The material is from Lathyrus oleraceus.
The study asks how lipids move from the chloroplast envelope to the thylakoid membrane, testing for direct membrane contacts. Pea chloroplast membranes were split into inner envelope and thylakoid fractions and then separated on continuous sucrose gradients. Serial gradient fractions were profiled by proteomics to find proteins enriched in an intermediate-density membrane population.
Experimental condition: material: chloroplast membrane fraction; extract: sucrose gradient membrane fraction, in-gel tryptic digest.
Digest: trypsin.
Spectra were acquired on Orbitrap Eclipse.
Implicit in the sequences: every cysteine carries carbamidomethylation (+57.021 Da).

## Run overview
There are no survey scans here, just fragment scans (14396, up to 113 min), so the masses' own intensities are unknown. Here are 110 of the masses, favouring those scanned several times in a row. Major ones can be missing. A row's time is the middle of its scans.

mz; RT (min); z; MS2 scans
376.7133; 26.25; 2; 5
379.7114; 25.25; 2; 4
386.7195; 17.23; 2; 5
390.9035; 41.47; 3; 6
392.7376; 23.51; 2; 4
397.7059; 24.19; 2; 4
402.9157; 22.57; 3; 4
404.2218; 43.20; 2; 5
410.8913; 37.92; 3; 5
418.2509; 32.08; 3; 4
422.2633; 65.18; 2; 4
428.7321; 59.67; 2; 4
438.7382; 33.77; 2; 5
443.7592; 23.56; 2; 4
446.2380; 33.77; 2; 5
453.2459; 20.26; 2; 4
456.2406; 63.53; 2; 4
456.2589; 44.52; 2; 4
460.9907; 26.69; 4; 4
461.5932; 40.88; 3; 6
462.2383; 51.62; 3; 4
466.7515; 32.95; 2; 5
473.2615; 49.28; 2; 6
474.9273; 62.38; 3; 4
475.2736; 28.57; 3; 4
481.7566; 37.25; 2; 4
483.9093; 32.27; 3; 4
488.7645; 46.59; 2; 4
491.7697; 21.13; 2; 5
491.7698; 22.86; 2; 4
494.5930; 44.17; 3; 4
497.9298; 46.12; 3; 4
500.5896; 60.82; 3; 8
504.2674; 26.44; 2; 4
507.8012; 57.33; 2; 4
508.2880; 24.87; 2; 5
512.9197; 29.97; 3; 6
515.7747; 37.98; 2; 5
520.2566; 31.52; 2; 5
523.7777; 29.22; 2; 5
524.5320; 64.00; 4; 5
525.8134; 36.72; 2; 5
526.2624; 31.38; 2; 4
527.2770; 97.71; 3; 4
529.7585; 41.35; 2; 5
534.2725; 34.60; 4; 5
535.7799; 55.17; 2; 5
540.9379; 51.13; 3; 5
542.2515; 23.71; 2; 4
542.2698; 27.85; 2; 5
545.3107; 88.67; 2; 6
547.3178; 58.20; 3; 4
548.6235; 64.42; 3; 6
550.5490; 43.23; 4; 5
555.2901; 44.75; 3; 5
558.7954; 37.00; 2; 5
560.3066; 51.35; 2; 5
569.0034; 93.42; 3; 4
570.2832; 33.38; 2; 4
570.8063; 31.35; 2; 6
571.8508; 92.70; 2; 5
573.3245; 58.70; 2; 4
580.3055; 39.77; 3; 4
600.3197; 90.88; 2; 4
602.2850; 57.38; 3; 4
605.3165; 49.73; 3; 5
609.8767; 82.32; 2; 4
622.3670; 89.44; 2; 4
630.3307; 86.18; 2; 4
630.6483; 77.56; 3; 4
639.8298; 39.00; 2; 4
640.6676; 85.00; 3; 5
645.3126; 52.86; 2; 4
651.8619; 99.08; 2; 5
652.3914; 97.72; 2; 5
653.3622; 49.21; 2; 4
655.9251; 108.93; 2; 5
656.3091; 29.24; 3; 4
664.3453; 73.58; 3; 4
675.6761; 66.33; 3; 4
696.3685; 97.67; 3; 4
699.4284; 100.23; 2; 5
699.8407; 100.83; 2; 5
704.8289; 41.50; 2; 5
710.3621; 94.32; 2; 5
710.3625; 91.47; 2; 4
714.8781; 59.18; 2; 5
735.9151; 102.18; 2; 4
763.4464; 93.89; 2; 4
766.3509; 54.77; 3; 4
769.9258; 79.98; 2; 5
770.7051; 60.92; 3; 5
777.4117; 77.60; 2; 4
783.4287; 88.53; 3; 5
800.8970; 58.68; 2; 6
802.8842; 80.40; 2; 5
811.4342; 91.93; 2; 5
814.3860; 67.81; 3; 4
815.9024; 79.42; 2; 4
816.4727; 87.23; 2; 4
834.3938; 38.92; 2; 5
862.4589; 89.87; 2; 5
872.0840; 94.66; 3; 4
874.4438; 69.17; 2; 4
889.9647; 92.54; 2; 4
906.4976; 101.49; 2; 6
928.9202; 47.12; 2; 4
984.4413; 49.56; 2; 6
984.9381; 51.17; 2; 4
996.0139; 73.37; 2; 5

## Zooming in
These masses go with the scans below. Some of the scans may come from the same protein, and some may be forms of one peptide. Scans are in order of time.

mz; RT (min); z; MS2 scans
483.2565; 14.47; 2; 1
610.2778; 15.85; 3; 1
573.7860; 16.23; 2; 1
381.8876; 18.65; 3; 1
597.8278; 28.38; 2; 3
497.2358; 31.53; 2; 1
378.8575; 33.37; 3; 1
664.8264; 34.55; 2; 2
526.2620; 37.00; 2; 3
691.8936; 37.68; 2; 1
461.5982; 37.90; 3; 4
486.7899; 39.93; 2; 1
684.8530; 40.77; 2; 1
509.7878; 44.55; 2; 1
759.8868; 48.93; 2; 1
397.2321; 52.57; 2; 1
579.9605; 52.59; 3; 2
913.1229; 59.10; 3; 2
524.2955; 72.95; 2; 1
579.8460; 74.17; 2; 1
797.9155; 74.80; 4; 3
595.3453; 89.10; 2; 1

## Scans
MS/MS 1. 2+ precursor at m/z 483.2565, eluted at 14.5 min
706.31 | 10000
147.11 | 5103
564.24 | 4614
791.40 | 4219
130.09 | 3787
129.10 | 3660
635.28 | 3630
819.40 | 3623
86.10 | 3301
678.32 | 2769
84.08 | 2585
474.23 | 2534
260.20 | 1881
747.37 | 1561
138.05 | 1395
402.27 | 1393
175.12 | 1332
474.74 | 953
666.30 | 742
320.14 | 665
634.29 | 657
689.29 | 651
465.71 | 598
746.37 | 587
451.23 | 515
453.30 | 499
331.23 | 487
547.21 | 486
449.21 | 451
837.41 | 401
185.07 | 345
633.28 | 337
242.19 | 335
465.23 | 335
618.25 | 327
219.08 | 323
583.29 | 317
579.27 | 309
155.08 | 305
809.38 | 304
Top hit: RYEDAALK [99%]
Peaks accounted for: 706.31: b6, 147.11: y1, 564.24: b4, 791.40: a7, 130.09: y1-NH3, 129.10: y1-H2O, 635.28: b5, 819.40: b7, 86.10: L/I immonium, 678.32: a6, 84.08: K-NH3 immonium, 260.20: y2, 402.27: y4, 474.74: precursor-NH3++, 689.29: b6-NH3, 547.21: b4-NH3, 449.21: b3, 242.19: y2-H2O, 618.25: b5-NH3

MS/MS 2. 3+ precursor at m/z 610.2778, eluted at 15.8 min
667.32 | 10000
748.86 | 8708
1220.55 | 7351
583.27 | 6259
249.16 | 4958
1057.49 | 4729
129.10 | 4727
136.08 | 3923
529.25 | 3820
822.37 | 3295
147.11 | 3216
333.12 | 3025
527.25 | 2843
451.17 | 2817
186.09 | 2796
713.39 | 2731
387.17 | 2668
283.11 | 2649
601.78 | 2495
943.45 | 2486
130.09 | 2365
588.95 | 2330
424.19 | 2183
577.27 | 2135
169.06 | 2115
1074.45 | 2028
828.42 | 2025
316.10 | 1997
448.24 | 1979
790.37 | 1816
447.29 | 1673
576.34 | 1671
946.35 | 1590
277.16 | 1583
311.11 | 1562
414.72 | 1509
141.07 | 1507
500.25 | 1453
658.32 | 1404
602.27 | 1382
Top hit: ANM[+15.9949]YIYNDDHETAKK [99%]
Peaks accounted for: 667.32: y11++, 748.86: y12++, 1220.55: y10, 249.16: internal-YI-CO, 1057.49: y9, 129.10: y1-H2O, 136.08: Y immonium, 529.25: y9++, 822.37: y13++, 147.11: y1, 333.12: b3, 186.09: b2, 713.39: y6, 283.11: internal-M[+15.9949]Y-CO, 601.78: y10-H2O++, 943.45: y8, 130.09: y1-NH3, 588.95: precursor-CH4SO+++, 424.19: internal-M[+15.9949]YI, 169.06: b2-NH3, 828.42: y7, 316.10: b3-NH3, 790.37: y13-CH4SO++, 447.29: y4, 576.34: y5, 277.16: internal-YI, 311.11: internal-M[+15.9949]Y, 414.72: y7++, 658.32: y11-H2O++, 602.27: y10-NH3++

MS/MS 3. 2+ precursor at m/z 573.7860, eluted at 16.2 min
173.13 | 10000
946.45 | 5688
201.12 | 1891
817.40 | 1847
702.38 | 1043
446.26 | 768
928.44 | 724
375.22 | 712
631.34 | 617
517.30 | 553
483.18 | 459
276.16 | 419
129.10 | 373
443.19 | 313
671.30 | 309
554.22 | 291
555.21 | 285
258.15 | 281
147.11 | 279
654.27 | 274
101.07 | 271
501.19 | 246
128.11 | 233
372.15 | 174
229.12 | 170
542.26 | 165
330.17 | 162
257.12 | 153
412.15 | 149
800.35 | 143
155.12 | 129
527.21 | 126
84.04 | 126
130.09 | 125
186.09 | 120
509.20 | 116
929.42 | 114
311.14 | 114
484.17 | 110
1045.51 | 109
Top hit: TVEDANAAVEK [99%]
Peaks accounted for: 173.13: a2, 946.45: y9, 201.12: b2, 817.40: y8, 702.38: y7, 446.26: y4, 928.44: y9-H2O, 375.22: y3, 631.34: y6, 517.30: y5, 276.16: y2, 129.10: y1-H2O, 258.15: y2-H2O, 147.11: y1, 372.15: internal-DANA, 229.12: internal-VE, 330.17: b3, 257.12: internal-ANA, 84.04: E-H2O immonium, 130.09: y1-NH3, 186.09: internal-AN, 929.42: y9-NH3, 1045.51: y10

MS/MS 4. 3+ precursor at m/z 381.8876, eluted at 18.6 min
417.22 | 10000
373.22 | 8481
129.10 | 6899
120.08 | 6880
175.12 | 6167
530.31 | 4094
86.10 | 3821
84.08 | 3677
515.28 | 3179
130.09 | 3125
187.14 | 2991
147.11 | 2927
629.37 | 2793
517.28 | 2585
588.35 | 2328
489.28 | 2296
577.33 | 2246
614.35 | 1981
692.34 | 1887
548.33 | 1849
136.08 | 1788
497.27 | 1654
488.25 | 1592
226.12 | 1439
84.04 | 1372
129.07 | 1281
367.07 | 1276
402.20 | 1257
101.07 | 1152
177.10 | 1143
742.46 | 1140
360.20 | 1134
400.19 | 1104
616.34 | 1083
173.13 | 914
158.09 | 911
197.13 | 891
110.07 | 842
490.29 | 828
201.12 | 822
Top hit: ASDKIVLGGQR [99%]
Peaks accounted for: 417.22: y4, 175.12: y1, 530.31: y5, 86.10: L/I immonium, 84.08: K-NH3 immonium, 515.28: b5, 629.37: y6, 614.35: b6, 497.27: b5-H2O, 84.04: Q-NH3 immonium, 402.20: b4, 101.07: Q immonium, 742.46: y7, 360.20: y3, 400.19: y4-NH3, 158.09: y1-NH3

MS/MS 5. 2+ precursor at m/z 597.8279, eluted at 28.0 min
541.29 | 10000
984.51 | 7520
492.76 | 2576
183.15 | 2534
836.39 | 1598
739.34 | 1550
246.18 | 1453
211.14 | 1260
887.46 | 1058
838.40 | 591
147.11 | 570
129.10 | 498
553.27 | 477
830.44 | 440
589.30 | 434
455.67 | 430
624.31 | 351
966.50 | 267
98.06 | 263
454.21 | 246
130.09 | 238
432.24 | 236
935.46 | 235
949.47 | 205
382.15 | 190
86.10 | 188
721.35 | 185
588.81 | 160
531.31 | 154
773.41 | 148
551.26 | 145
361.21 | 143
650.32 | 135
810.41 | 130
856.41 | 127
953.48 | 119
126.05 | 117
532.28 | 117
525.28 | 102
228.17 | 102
Top hit: LPPGGGGQVADVK [99%]
Peaks accounted for: 541.29: y12++, 984.51: y11, 492.76: y11++, 183.15: a2, 246.18: y2, 211.14: b2, 887.46: y10, 147.11: y1, 129.10: y1-H2O, 830.44: y9, 966.50: y11-H2O, 454.21: internal-PGGGGQ, 130.09: y1-NH3, 432.24: y4, 949.47: b11, 86.10: L/I immonium, 531.31: y5, 773.41: y8, 361.21: y3, 532.28: y12-H2O++, 228.17: y2-H2O

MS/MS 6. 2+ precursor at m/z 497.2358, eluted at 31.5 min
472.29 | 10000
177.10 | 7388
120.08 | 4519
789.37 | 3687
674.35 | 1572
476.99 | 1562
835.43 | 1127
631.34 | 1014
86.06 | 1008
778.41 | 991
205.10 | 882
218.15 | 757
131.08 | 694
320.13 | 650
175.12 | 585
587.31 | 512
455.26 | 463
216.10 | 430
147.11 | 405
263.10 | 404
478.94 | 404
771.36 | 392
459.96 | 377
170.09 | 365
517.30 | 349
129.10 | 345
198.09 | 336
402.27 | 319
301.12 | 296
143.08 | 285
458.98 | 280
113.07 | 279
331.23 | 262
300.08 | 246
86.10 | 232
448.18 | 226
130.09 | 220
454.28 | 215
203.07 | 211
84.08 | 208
Top hit: GFDSDPSIR [99%]
Peaks accounted for: 472.29: y4, 177.10: a2, 120.08: F immonium, 789.37: y7, 674.35: y6, 205.10: b2, 320.13: b3, 175.12: y1, 587.31: y5, 455.26: y4-NH3, 263.10: internal-FD, 771.36: y7-H2O, 86.10: L/I immonium, 454.28: y4-H2O, 203.07: internal-DS

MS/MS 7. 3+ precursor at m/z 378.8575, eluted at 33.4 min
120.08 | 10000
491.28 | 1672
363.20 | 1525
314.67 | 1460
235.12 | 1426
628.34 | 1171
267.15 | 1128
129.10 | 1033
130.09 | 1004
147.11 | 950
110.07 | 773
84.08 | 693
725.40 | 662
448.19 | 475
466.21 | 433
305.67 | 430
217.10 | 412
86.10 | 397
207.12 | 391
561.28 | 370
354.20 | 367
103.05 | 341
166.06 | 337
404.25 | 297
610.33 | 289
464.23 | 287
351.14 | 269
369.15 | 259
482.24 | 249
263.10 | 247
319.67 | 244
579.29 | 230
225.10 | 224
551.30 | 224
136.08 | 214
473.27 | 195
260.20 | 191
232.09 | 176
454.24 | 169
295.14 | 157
Top hit: FFDPHSGSIK [99%]
Peaks accounted for: 120.08: F immonium, 491.28: y5, 363.20: y7++, 314.67: y6++, 235.12: internal-PH, 628.34: y6, 267.15: a2, 129.10: y1-H2O, 130.09: y1-NH3, 147.11: y1, 110.07: H immonium, 84.08: K-NH3 immonium, 725.40: y7, 466.21: internal-PHSGS, 305.67: y6-H2O++, 86.10: L/I immonium, 207.12: internal-PH-CO, 354.20: y7-H2O++, 404.25: y4, 610.33: y6-H2O, 369.15: internal-HSGS, 263.10: internal-FD, 579.29: internal-PHSGSI, 225.10: internal-HS, 473.27: y5-H2O, 260.20: y2, 232.09: internal-SGS, 295.14: b2

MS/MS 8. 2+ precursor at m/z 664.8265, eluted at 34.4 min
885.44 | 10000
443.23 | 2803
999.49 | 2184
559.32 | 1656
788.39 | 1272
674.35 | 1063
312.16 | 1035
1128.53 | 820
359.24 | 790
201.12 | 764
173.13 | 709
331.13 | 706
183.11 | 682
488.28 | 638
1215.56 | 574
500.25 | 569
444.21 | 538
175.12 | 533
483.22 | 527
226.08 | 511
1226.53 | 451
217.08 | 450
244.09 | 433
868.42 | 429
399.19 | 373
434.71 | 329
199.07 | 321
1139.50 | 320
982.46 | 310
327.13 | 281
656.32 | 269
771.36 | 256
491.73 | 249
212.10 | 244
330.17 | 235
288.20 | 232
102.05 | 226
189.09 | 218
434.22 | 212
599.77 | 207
Top hit: LSENPNDAEALR [99%]
Peaks accounted for: 885.44: y8, 443.23: y8++, 999.49: y9, 559.32: y5, 788.39: y7, 674.35: y6, 312.16: b3-H2O, 1128.53: y10, 359.24: y3, 201.12: b2, 173.13: a2, 331.13: internal-SEN, 183.11: b2-H2O, 488.28: y4, 1215.56: y11, 500.25: y9++, 444.21: b4, 175.12: y1, 226.08: internal-EN-H2O, 217.08: internal-SE, 244.09: internal-EN, 868.42: y8-NH3, 434.71: y8-NH3++, 199.07: internal-SE-H2O, 982.46: y9-NH3, 327.13: internal-PND, 656.32: precursor-NH3++, 771.36: y7-NH3, 491.73: y9-NH3++, 212.10: internal-NP, 330.17: b3, 288.20: y2, 102.05: E immonium, 189.09: internal-SE-CO, 434.22: y8-H2O++, 599.77: y11-NH3++

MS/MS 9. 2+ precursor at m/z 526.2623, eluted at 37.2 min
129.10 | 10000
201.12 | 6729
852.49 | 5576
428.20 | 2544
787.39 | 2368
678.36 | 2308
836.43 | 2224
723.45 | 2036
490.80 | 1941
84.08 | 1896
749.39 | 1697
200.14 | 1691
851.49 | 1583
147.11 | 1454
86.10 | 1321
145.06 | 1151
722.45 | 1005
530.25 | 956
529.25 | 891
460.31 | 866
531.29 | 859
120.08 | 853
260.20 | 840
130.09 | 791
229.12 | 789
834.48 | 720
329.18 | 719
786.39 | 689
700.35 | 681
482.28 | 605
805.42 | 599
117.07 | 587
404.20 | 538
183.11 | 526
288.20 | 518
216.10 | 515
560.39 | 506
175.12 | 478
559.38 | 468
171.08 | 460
Top hit: SGASAFNELR [99%]
Peaks accounted for: 678.36: y5, 836.43: y7, 749.39: y6, 86.10: L/I immonium, 145.06: b2, 531.29: y4, 120.08: F immonium, 117.07: a2, 288.20: y2, 216.10: b3, 175.12: y1
Likely interfering peptide: AKEYVSLLK/2 at m/z 525.81, with 147.11: y1, 200.14: b2, 260.20: y2, 329.18: b3, 460.31: y4, 559.38: y5, 722.45: y6, 851.49: y7

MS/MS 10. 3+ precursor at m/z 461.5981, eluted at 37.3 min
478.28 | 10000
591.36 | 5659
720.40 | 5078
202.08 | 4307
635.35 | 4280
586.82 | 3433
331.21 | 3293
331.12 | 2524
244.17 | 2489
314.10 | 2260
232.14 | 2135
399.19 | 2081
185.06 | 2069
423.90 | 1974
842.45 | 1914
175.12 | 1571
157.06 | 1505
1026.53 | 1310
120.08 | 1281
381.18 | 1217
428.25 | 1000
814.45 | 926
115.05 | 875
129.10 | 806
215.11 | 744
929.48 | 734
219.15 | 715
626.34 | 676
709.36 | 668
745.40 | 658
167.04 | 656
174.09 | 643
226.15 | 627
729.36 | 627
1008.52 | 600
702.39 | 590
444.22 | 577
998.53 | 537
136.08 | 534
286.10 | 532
Top hit: IPSQRPYIPSPK [90%]
Peaks accounted for: 635.35: y11++, 586.82: y10++, 244.17: y2, 423.90: y11+++, 842.45: b7, 428.25: y4, 814.45: a7, 129.10: y1-H2O, 626.34: y11-H2O++, 226.15: y2-H2O, 729.36: internal-PSQRPY, 136.08: Y immonium
Likely interfering peptide: SNELFVGR/2 at m/z 461.24, with 175.12: y1, 202.08: b2, 232.14: y2, 331.12: b3, 331.21: y3, 478.28: y4, 591.36: y5, 720.40: y6

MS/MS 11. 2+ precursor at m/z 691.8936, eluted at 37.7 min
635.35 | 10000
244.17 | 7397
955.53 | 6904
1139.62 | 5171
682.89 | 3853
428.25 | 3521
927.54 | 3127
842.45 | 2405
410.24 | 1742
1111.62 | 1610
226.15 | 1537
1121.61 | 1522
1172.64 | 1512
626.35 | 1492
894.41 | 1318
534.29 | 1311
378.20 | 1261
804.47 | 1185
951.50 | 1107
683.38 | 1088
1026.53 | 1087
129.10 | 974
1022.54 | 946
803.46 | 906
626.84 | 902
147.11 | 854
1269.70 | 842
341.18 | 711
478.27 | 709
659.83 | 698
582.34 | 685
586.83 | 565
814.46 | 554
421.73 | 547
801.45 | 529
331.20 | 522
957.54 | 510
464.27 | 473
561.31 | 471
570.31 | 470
The same neutral mass as scan 10, at another charge and at about the same time. The peaks in common include scan 10's b7, y2, y4, y10++ and y11++.
Top hit: IPSQRPYIPSPK [99%]
Peaks accounted for: 635.35: y11++, 244.17: y2, 955.53: b8, 1139.62: b10, 682.89: precursor-H2O++, 428.25: y4, 927.54: a8, 842.45: b7, 410.24: y4-H2O, 1111.62: a10, 226.15: y2-H2O, 1121.61: b10-H2O, 1172.64: y10, 626.35: y11-H2O++, 683.38: precursor-NH3++, 129.10: y1-H2O, 626.84: y11-NH3++, 147.11: y1, 1269.70: y11, 478.27: b8++, 582.34: b5, 586.83: y10++, 814.46: a7, 421.73: b7++, 801.45: y7, 331.20: y3, 957.54: y8, 561.31: b10-H2O++, 570.31: b10++

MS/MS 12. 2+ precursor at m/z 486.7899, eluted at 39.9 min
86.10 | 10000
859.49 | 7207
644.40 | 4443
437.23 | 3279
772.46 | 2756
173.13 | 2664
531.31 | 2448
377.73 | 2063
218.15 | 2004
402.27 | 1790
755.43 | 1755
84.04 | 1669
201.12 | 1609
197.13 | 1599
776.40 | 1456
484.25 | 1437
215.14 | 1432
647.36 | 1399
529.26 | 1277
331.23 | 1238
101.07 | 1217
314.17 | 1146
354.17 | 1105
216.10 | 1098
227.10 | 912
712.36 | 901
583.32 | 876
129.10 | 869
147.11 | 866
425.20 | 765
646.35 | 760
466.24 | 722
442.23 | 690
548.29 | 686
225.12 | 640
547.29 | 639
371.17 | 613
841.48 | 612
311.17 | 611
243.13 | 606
Top hit: ISQLEAIAK [99%]
Peaks accounted for: 86.10: L/I immonium, 859.49: y8, 644.40: y6, 772.46: y7, 173.13: a2, 531.31: y5, 377.73: y7-H2O++, 218.15: y2, 402.27: y4, 755.43: b7, 84.04: E-H2O immonium, 201.12: b2, 215.14: internal-LE-CO, 331.23: y3, 101.07: Q immonium, 314.17: internal-LEA, 216.10: internal-SQ, 129.10: y1-H2O, 147.11: y1, 442.23: internal-QLEA, 225.12: internal-LE-H2O, 841.48: y8-H2O, 311.17: b3-H2O, 243.13: internal-LE

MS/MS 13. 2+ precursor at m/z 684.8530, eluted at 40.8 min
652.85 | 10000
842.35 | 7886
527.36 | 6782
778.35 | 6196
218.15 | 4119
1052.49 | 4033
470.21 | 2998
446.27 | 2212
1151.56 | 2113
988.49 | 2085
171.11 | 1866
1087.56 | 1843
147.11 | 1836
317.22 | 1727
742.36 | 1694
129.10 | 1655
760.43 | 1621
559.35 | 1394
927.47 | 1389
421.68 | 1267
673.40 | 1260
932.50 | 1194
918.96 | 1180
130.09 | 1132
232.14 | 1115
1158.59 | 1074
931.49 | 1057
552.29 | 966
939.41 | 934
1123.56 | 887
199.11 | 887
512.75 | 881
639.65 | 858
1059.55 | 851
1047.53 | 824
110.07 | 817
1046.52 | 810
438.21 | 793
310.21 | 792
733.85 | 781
Top hit: RPYYM[+15.9949]DPLVAK [99%]
Peaks accounted for: 652.85: precursor-CH4SO++, 842.35: b6, 527.36: y5, 778.35: b6-CH4SO, 218.15: y2, 1052.49: b8, 470.21: b7++, 1151.56: b9, 988.49: b8-CH4SO, 171.11: internal-VA, 1087.56: b9-CH4SO, 147.11: y1, 317.22: y3, 129.10: y1-H2O, 421.68: b6++, 130.09: y1-NH3, 1158.59: b10-CH4SO, 939.41: b7, 1123.56: a9, 310.21: internal-PLV
Likely interfering peptide: TPGTLVHGNQDGNSNLTIGR/3 at m/z 684.35, with 199.11: b2, 232.14: y2, 446.27: y4, 559.35: y5, 673.40: y6, 760.43: y7, 931.49: y9, 1046.52: y10

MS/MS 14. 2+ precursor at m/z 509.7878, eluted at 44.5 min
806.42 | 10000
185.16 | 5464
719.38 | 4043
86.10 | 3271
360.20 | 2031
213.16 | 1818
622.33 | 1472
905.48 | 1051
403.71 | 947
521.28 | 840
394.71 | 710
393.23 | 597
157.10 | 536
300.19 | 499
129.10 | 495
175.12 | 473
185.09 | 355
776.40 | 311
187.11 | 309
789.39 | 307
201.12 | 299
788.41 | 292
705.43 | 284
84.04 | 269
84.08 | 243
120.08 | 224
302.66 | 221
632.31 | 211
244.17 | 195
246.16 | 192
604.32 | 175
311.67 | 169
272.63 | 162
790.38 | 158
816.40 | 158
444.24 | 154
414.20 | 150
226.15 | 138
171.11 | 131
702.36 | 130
Top hit: IVSPTQFAR [99%]
Peaks accounted for: 806.42: y7, 185.16: a2, 719.38: y6, 86.10: L/I immonium, 360.20: y6++, 213.16: b2, 622.33: y5, 905.48: y8, 403.71: y7++, 521.28: y4, 394.71: y7-H2O++, 393.23: y3, 157.10: internal-SP-CO, 300.19: b3, 175.12: y1, 185.09: internal-SP, 187.11: internal-VS, 789.39: y7-NH3, 788.41: y7-H2O, 84.04: Q-NH3 immonium, 120.08: F immonium, 302.66: y5-H2O++, 246.16: y2, 604.32: y5-H2O, 311.67: y5++, 444.24: y8-H2O++, 414.20: internal-SPTQ, 702.36: y6-NH3

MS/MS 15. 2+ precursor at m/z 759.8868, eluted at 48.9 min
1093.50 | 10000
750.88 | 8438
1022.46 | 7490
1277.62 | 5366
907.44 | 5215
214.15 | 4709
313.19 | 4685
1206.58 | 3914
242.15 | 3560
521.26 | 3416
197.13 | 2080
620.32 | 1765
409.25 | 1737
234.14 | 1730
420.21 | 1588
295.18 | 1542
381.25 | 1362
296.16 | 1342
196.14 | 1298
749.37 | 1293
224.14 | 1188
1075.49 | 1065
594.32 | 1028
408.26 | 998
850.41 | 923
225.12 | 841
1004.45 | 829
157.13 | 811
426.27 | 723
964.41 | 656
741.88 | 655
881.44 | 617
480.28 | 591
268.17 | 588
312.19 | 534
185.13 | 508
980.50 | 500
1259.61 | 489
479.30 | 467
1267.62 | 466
Top hit: QLALADGTEVTGESK [99%]
Peaks accounted for: 1093.50: y11, 750.88: precursor-H2O++, 1022.46: y10, 1277.62: y13, 907.44: y9, 214.15: a2, 313.19: b3, 1206.58: y12, 242.15: b2, 521.26: y5, 620.32: y6, 409.25: b4-NH3, 234.14: y2, 420.21: y4, 295.18: b3-H2O, 296.16: b3-NH3, 749.37: y7, 224.14: b2-H2O, 1075.49: y11-H2O, 594.32: b6-H2O, 408.26: b4-H2O, 850.41: y8, 225.12: b2-NH3, 1004.45: y10-H2O, 157.13: internal-LA-CO, 426.27: b4, 881.44: b9-H2O, 480.28: b5-NH3, 185.13: internal-LA, 980.50: b10-H2O, 1259.61: y13-H2O, 479.30: b5-H2O, 1267.62: b13-H2O

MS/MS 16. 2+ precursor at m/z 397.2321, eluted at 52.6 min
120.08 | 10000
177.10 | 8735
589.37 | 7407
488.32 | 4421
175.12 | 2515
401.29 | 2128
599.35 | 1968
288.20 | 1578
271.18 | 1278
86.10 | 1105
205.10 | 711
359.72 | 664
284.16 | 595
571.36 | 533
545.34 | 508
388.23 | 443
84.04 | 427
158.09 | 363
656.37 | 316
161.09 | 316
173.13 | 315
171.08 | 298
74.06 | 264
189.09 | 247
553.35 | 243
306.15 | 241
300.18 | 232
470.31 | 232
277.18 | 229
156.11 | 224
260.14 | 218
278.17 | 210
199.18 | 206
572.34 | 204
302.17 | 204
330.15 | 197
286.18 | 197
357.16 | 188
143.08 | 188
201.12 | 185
Top hit: GFTSILR [85%]; alternatively another sequence or form [15%]
Peaks accounted for: 120.08: F immonium, 177.10: a2, 589.37: y5, 488.32: y4, 175.12: y1, 401.29: y3, 288.20: y2, 271.18: y2-NH3, 86.10: L/I immonium, 205.10: b2, 359.72: y6-H2O++, 284.16: internal-TSI-H2O, 571.36: y5-H2O, 388.23: precursor-H2O++, 158.09: y1-NH3, 161.09: internal-TS-CO, 173.13: internal-SI-CO, 171.08: internal-TS-H2O, 74.06: T immonium, 189.09: internal-TS, 306.15: b3, 470.31: y4-H2O, 572.34: y5-NH3, 302.17: internal-TSI, 286.18: y5-H2O++, 201.12: internal-SI

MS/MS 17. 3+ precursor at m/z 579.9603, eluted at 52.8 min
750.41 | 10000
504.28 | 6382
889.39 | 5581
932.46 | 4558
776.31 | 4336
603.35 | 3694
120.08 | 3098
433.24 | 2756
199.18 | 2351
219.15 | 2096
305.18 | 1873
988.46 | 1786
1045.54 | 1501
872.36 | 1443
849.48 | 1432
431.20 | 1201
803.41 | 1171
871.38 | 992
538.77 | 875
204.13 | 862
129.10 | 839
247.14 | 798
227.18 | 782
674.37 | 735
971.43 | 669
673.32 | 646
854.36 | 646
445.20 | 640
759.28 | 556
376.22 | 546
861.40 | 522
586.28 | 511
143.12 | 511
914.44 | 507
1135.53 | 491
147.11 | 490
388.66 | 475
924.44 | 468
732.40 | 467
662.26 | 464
Top hit: TDSKDDNLVFVAGATGK [99%]
Peaks accounted for: 750.41: y8, 504.28: y6, 889.39: b8, 776.31: b7, 603.35: y7, 120.08: F immonium, 433.24: y5, 219.15: internal-VF-CO, 305.18: y3, 988.46: b9, 872.36: b8-NH3, 849.48: y9, 871.38: b8-H2O, 204.13: y2, 129.10: y1-H2O, 247.14: internal-VF, 971.43: b9-NH3, 673.32: b13-NH3++, 445.20: b8++, 759.28: b7-NH3, 376.22: y4, 861.40: a8, 1135.53: b10, 147.11: y1, 388.66: b7++, 732.40: y8-H2O, 662.26: b6

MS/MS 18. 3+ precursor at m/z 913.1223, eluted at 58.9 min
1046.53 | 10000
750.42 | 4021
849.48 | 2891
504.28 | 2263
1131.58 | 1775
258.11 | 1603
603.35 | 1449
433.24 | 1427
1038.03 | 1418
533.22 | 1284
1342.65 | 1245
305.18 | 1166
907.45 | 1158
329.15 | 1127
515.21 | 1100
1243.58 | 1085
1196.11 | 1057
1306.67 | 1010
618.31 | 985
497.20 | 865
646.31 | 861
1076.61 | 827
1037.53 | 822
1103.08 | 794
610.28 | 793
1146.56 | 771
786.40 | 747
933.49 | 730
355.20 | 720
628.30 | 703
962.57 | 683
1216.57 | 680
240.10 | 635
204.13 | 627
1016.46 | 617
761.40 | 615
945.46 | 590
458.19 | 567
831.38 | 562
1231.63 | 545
Relative to scan 17, this peptide measures about 999.49 Da heavier. Recurring here: scan 17's y2, y3, y5, y6, y7, y8 and y9.
Top hit: SSTAEGIPEKTDSKDDNLVFVAGATGK [99%]
Peaks accounted for: 1046.53: y20++, 750.42: y8, 849.48: y9, 504.28: y6, 1131.58: y22++, 258.11: b3-H2O, 603.35: y7, 433.24: y5, 1038.03: y20-NH3++, 533.22: b6, 305.18: y3, 907.45: precursor-NH3+++, 329.15: b4-H2O, 515.21: b6-H2O, 1196.11: y23++, 1306.67: y13, 618.31: a7, 646.31: b7, 1076.61: y11, 1037.53: y20-H2O++, 1103.08: y21++, 933.49: y18++, 355.20: internal-PEK, 628.30: b7-H2O, 962.57: y10, 1216.57: b12, 204.13: y2, 761.40: y15++, 458.19: b5-H2O, 831.38: b16++, 1231.63: y24++

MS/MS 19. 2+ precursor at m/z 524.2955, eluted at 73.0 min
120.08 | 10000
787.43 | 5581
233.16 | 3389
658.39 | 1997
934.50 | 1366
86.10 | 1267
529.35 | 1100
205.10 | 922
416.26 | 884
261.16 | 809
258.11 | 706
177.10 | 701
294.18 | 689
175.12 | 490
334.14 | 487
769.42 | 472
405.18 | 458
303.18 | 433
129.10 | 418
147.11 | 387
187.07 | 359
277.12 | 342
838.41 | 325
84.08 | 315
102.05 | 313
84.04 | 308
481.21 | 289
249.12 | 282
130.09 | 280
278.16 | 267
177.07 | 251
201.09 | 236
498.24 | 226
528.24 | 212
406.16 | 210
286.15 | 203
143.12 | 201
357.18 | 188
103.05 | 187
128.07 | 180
Top hit: LFEEILQR [99%]
Peaks accounted for: 120.08: F immonium, 787.43: y6, 233.16: a2, 658.39: y5, 934.50: y7, 86.10: L/I immonium, 529.35: y4, 416.26: y3, 261.16: b2, 175.12: y1, 769.42: y6-H2O, 303.18: y2, 277.12: internal-FE, 102.05: E immonium, 84.04: E-H2O immonium, 249.12: internal-FE-CO, 406.16: internal-FEE, 286.15: y2-NH3

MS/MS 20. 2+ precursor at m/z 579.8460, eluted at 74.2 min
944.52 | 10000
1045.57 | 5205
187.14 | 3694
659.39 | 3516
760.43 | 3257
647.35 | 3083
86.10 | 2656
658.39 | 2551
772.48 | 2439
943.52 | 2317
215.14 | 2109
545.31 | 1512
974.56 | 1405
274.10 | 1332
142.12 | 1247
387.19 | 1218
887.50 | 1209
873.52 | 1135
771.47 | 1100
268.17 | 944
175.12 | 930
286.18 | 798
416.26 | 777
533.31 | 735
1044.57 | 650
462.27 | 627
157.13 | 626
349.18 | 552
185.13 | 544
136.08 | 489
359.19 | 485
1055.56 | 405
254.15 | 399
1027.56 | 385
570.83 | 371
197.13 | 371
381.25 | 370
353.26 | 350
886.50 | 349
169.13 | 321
Top hit: ALTLERSQIK [90%]
Peaks accounted for: 760.43: y6, 86.10: L/I immonium, 974.56: y8, 873.52: y7, 268.17: b3-H2O, 286.18: b3, 157.13: a2, 185.13: b2, 381.25: b4-H2O
Likely interfering peptide: ITGDILEQLR/2 at m/z 579.33, with 175.12: y1, 215.14: b2, 387.19: b4, 416.26: y3, 545.31: y4, 658.39: y5, 771.47: y6, 886.50: y7, 943.52: y8, 1044.57: y9

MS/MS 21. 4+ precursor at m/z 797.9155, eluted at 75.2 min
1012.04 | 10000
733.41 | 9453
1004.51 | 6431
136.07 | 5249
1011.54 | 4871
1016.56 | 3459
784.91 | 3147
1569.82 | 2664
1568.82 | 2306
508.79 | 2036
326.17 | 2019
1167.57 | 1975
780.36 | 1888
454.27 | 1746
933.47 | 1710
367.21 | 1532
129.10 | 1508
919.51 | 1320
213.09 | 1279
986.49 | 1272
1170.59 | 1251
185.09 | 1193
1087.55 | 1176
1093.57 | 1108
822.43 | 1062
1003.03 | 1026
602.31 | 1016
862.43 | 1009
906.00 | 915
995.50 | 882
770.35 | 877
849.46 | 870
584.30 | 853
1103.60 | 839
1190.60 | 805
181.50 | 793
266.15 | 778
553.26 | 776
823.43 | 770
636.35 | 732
Top hit: GKESLSPYAAYPDLKPPSSPSPSVPTTSLSK [90%]
Peaks accounted for: 1012.04: y20++ isotope, 733.41: y7, 1004.51: b10, 136.07: Y immonium, 1011.54: y20++, 1016.56: y10, 784.91: y16++, 1569.82: y16 isotope, 1568.82: y16, 508.79: y10++, 326.17: internal-PDL, 1167.57: b11, 454.27: internal-PDLK, 933.47: b9, 367.21: y7++, 129.10: y1-H2O, 919.51: y9, 213.09: internal-PD, 986.49: b10-H2O, 185.09: internal-SP, 1003.03: y20-NH3++, 602.31: b6, 862.43: b8, 584.30: b6-H2O, 1103.60: y11, 553.26: internal-PPSSPS

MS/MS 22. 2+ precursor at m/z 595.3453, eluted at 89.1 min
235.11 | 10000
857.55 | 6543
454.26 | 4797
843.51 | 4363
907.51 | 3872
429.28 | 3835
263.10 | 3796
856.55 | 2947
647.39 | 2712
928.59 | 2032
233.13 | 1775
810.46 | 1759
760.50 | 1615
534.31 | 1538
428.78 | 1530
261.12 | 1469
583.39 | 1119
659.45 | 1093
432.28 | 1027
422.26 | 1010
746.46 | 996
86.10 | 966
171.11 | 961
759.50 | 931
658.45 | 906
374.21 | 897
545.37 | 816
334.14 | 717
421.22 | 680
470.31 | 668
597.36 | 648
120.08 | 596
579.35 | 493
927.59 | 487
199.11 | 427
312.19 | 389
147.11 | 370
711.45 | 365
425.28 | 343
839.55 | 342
Top hit: DFAPTLITALK [99%]
Peaks accounted for: 235.11: a2, 263.10: b2, 856.55: y8, 428.78: y8++, 432.28: y4, 86.10: L/I immonium, 759.50: y7, 658.45: y6, 545.37: y5, 334.14: b3, 597.36: internal-PTLITA, 120.08: F immonium, 927.59: y9, 312.19: internal-PTL, 147.11: y1, 425.28: internal-PTLI
Likely interfering peptide: LGLPYLLVM[+15.9949]R/2 at m/z 595.85, with 171.11: b2, 421.22: y3, 534.31: y4, 647.39: y5, 810.46: y6, 907.51: y7

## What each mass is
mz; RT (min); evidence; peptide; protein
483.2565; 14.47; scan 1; RYEDAALK; ABC transporter B member 25 (A0A9D4Y885)
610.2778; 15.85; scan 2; ANM[+15.9949]YIYNDDHETAKK; Chloroplast lumen common family protein (A0A9D5B0S9)
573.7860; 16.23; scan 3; TVEDANAAVEK; Small ribosomal subunit protein cS22 (A0A9D4WWD3)
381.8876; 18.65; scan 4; ASDKIVLGGQR; Aldehyde dehydrogenase (A0A9D4ZSW1)
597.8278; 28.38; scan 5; LPPGGGGQVADVK; ABC transporter B member 25 (A0A9D4Y885)
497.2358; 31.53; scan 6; GFDSDPSIR; Aldehyde dehydrogenase (A0A9D4ZSW1)
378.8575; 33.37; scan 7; FFDPHSGSIK; ABC transporter B member 25 (A0A9D4Y885)
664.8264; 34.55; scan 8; LSENPNDAEALR; Chloroplast lumen common family protein (A0A9D5B0S9)
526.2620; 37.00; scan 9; SGASAFNELR; ABC transporter B member 25 (A0A9D4Y885)
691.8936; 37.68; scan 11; IPSQRPYIPSPK; TIC62
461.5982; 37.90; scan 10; IPSQRPYIPSPK; TIC62
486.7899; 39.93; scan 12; ISQLEAIAK; Aldehyde dehydrogenase (A0A9D4ZSW1)
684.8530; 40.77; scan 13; RPYYM[+15.9949]DPLVAK; ATP-dependent Clp protease proteolytic subunit (A0A9D5AWC5)
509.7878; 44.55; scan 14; IVSPTQFAR; Aldehyde dehydrogenase (A0A9D4ZSW1)
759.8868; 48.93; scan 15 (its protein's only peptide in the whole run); QLALADGTEVTGESK; Acyl carrier protein (A0A9D5ARM1) (rests on one peptide)
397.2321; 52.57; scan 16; GFTSILR; Tocopherol O-methyltransferase (A0A9D4W3I7)
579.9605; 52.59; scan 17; TDSKDDNLVFVAGATGK; TIC62
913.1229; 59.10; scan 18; SSTAEGIPEKTDSKDDNLVFVAGATGK; TIC62
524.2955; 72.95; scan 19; LFEEILQR; Chloroplast lumen common family protein (A0A9D5B0S9)
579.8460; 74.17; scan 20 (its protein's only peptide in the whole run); ALTLERSQIK; Protein rrc1 (A0A9D4XEX5) (rests on one peptide)
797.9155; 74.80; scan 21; GKESLSPYAAYPDLKPPSSPSPSVPTTSLSK; TIC62
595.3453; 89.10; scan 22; DFAPTLITALK; Aldehyde dehydrogenase (A0A9D4ZSW1)

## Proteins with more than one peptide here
- Scans 1, 5, 7 and 9: 4 peptides of ABC transporter B member 25 (KIW84_021583, A0A9D4Y885). These scans cover residues 117-129, 213-222, 374-381 and 531-540 of its 732 residues.
- Scans 2, 8 and 19: 3 peptides of Chloroplast lumen common family protein (KIW84_031785, A0A9D5B0S9). These scans cover residues 138-149 and 186-208 of its 357 residues.
- Scans 4, 6, 12, 14 and 22: 5 peptides of Aldehyde dehydrogenase (KIW84_071226, A0A9D4ZSW1). These scans cover residues 96-104, 325-335, 355-363, 373-383 and 506-514 of its 546 residues.
- Scans 10, 11, 17, 18 and 21: 4 peptides of Protein TIC 62, chloroplastic (TIC62, Q8SKU2). These scans cover residues 73-99, 333-344 and 447-477 of its 534 residues.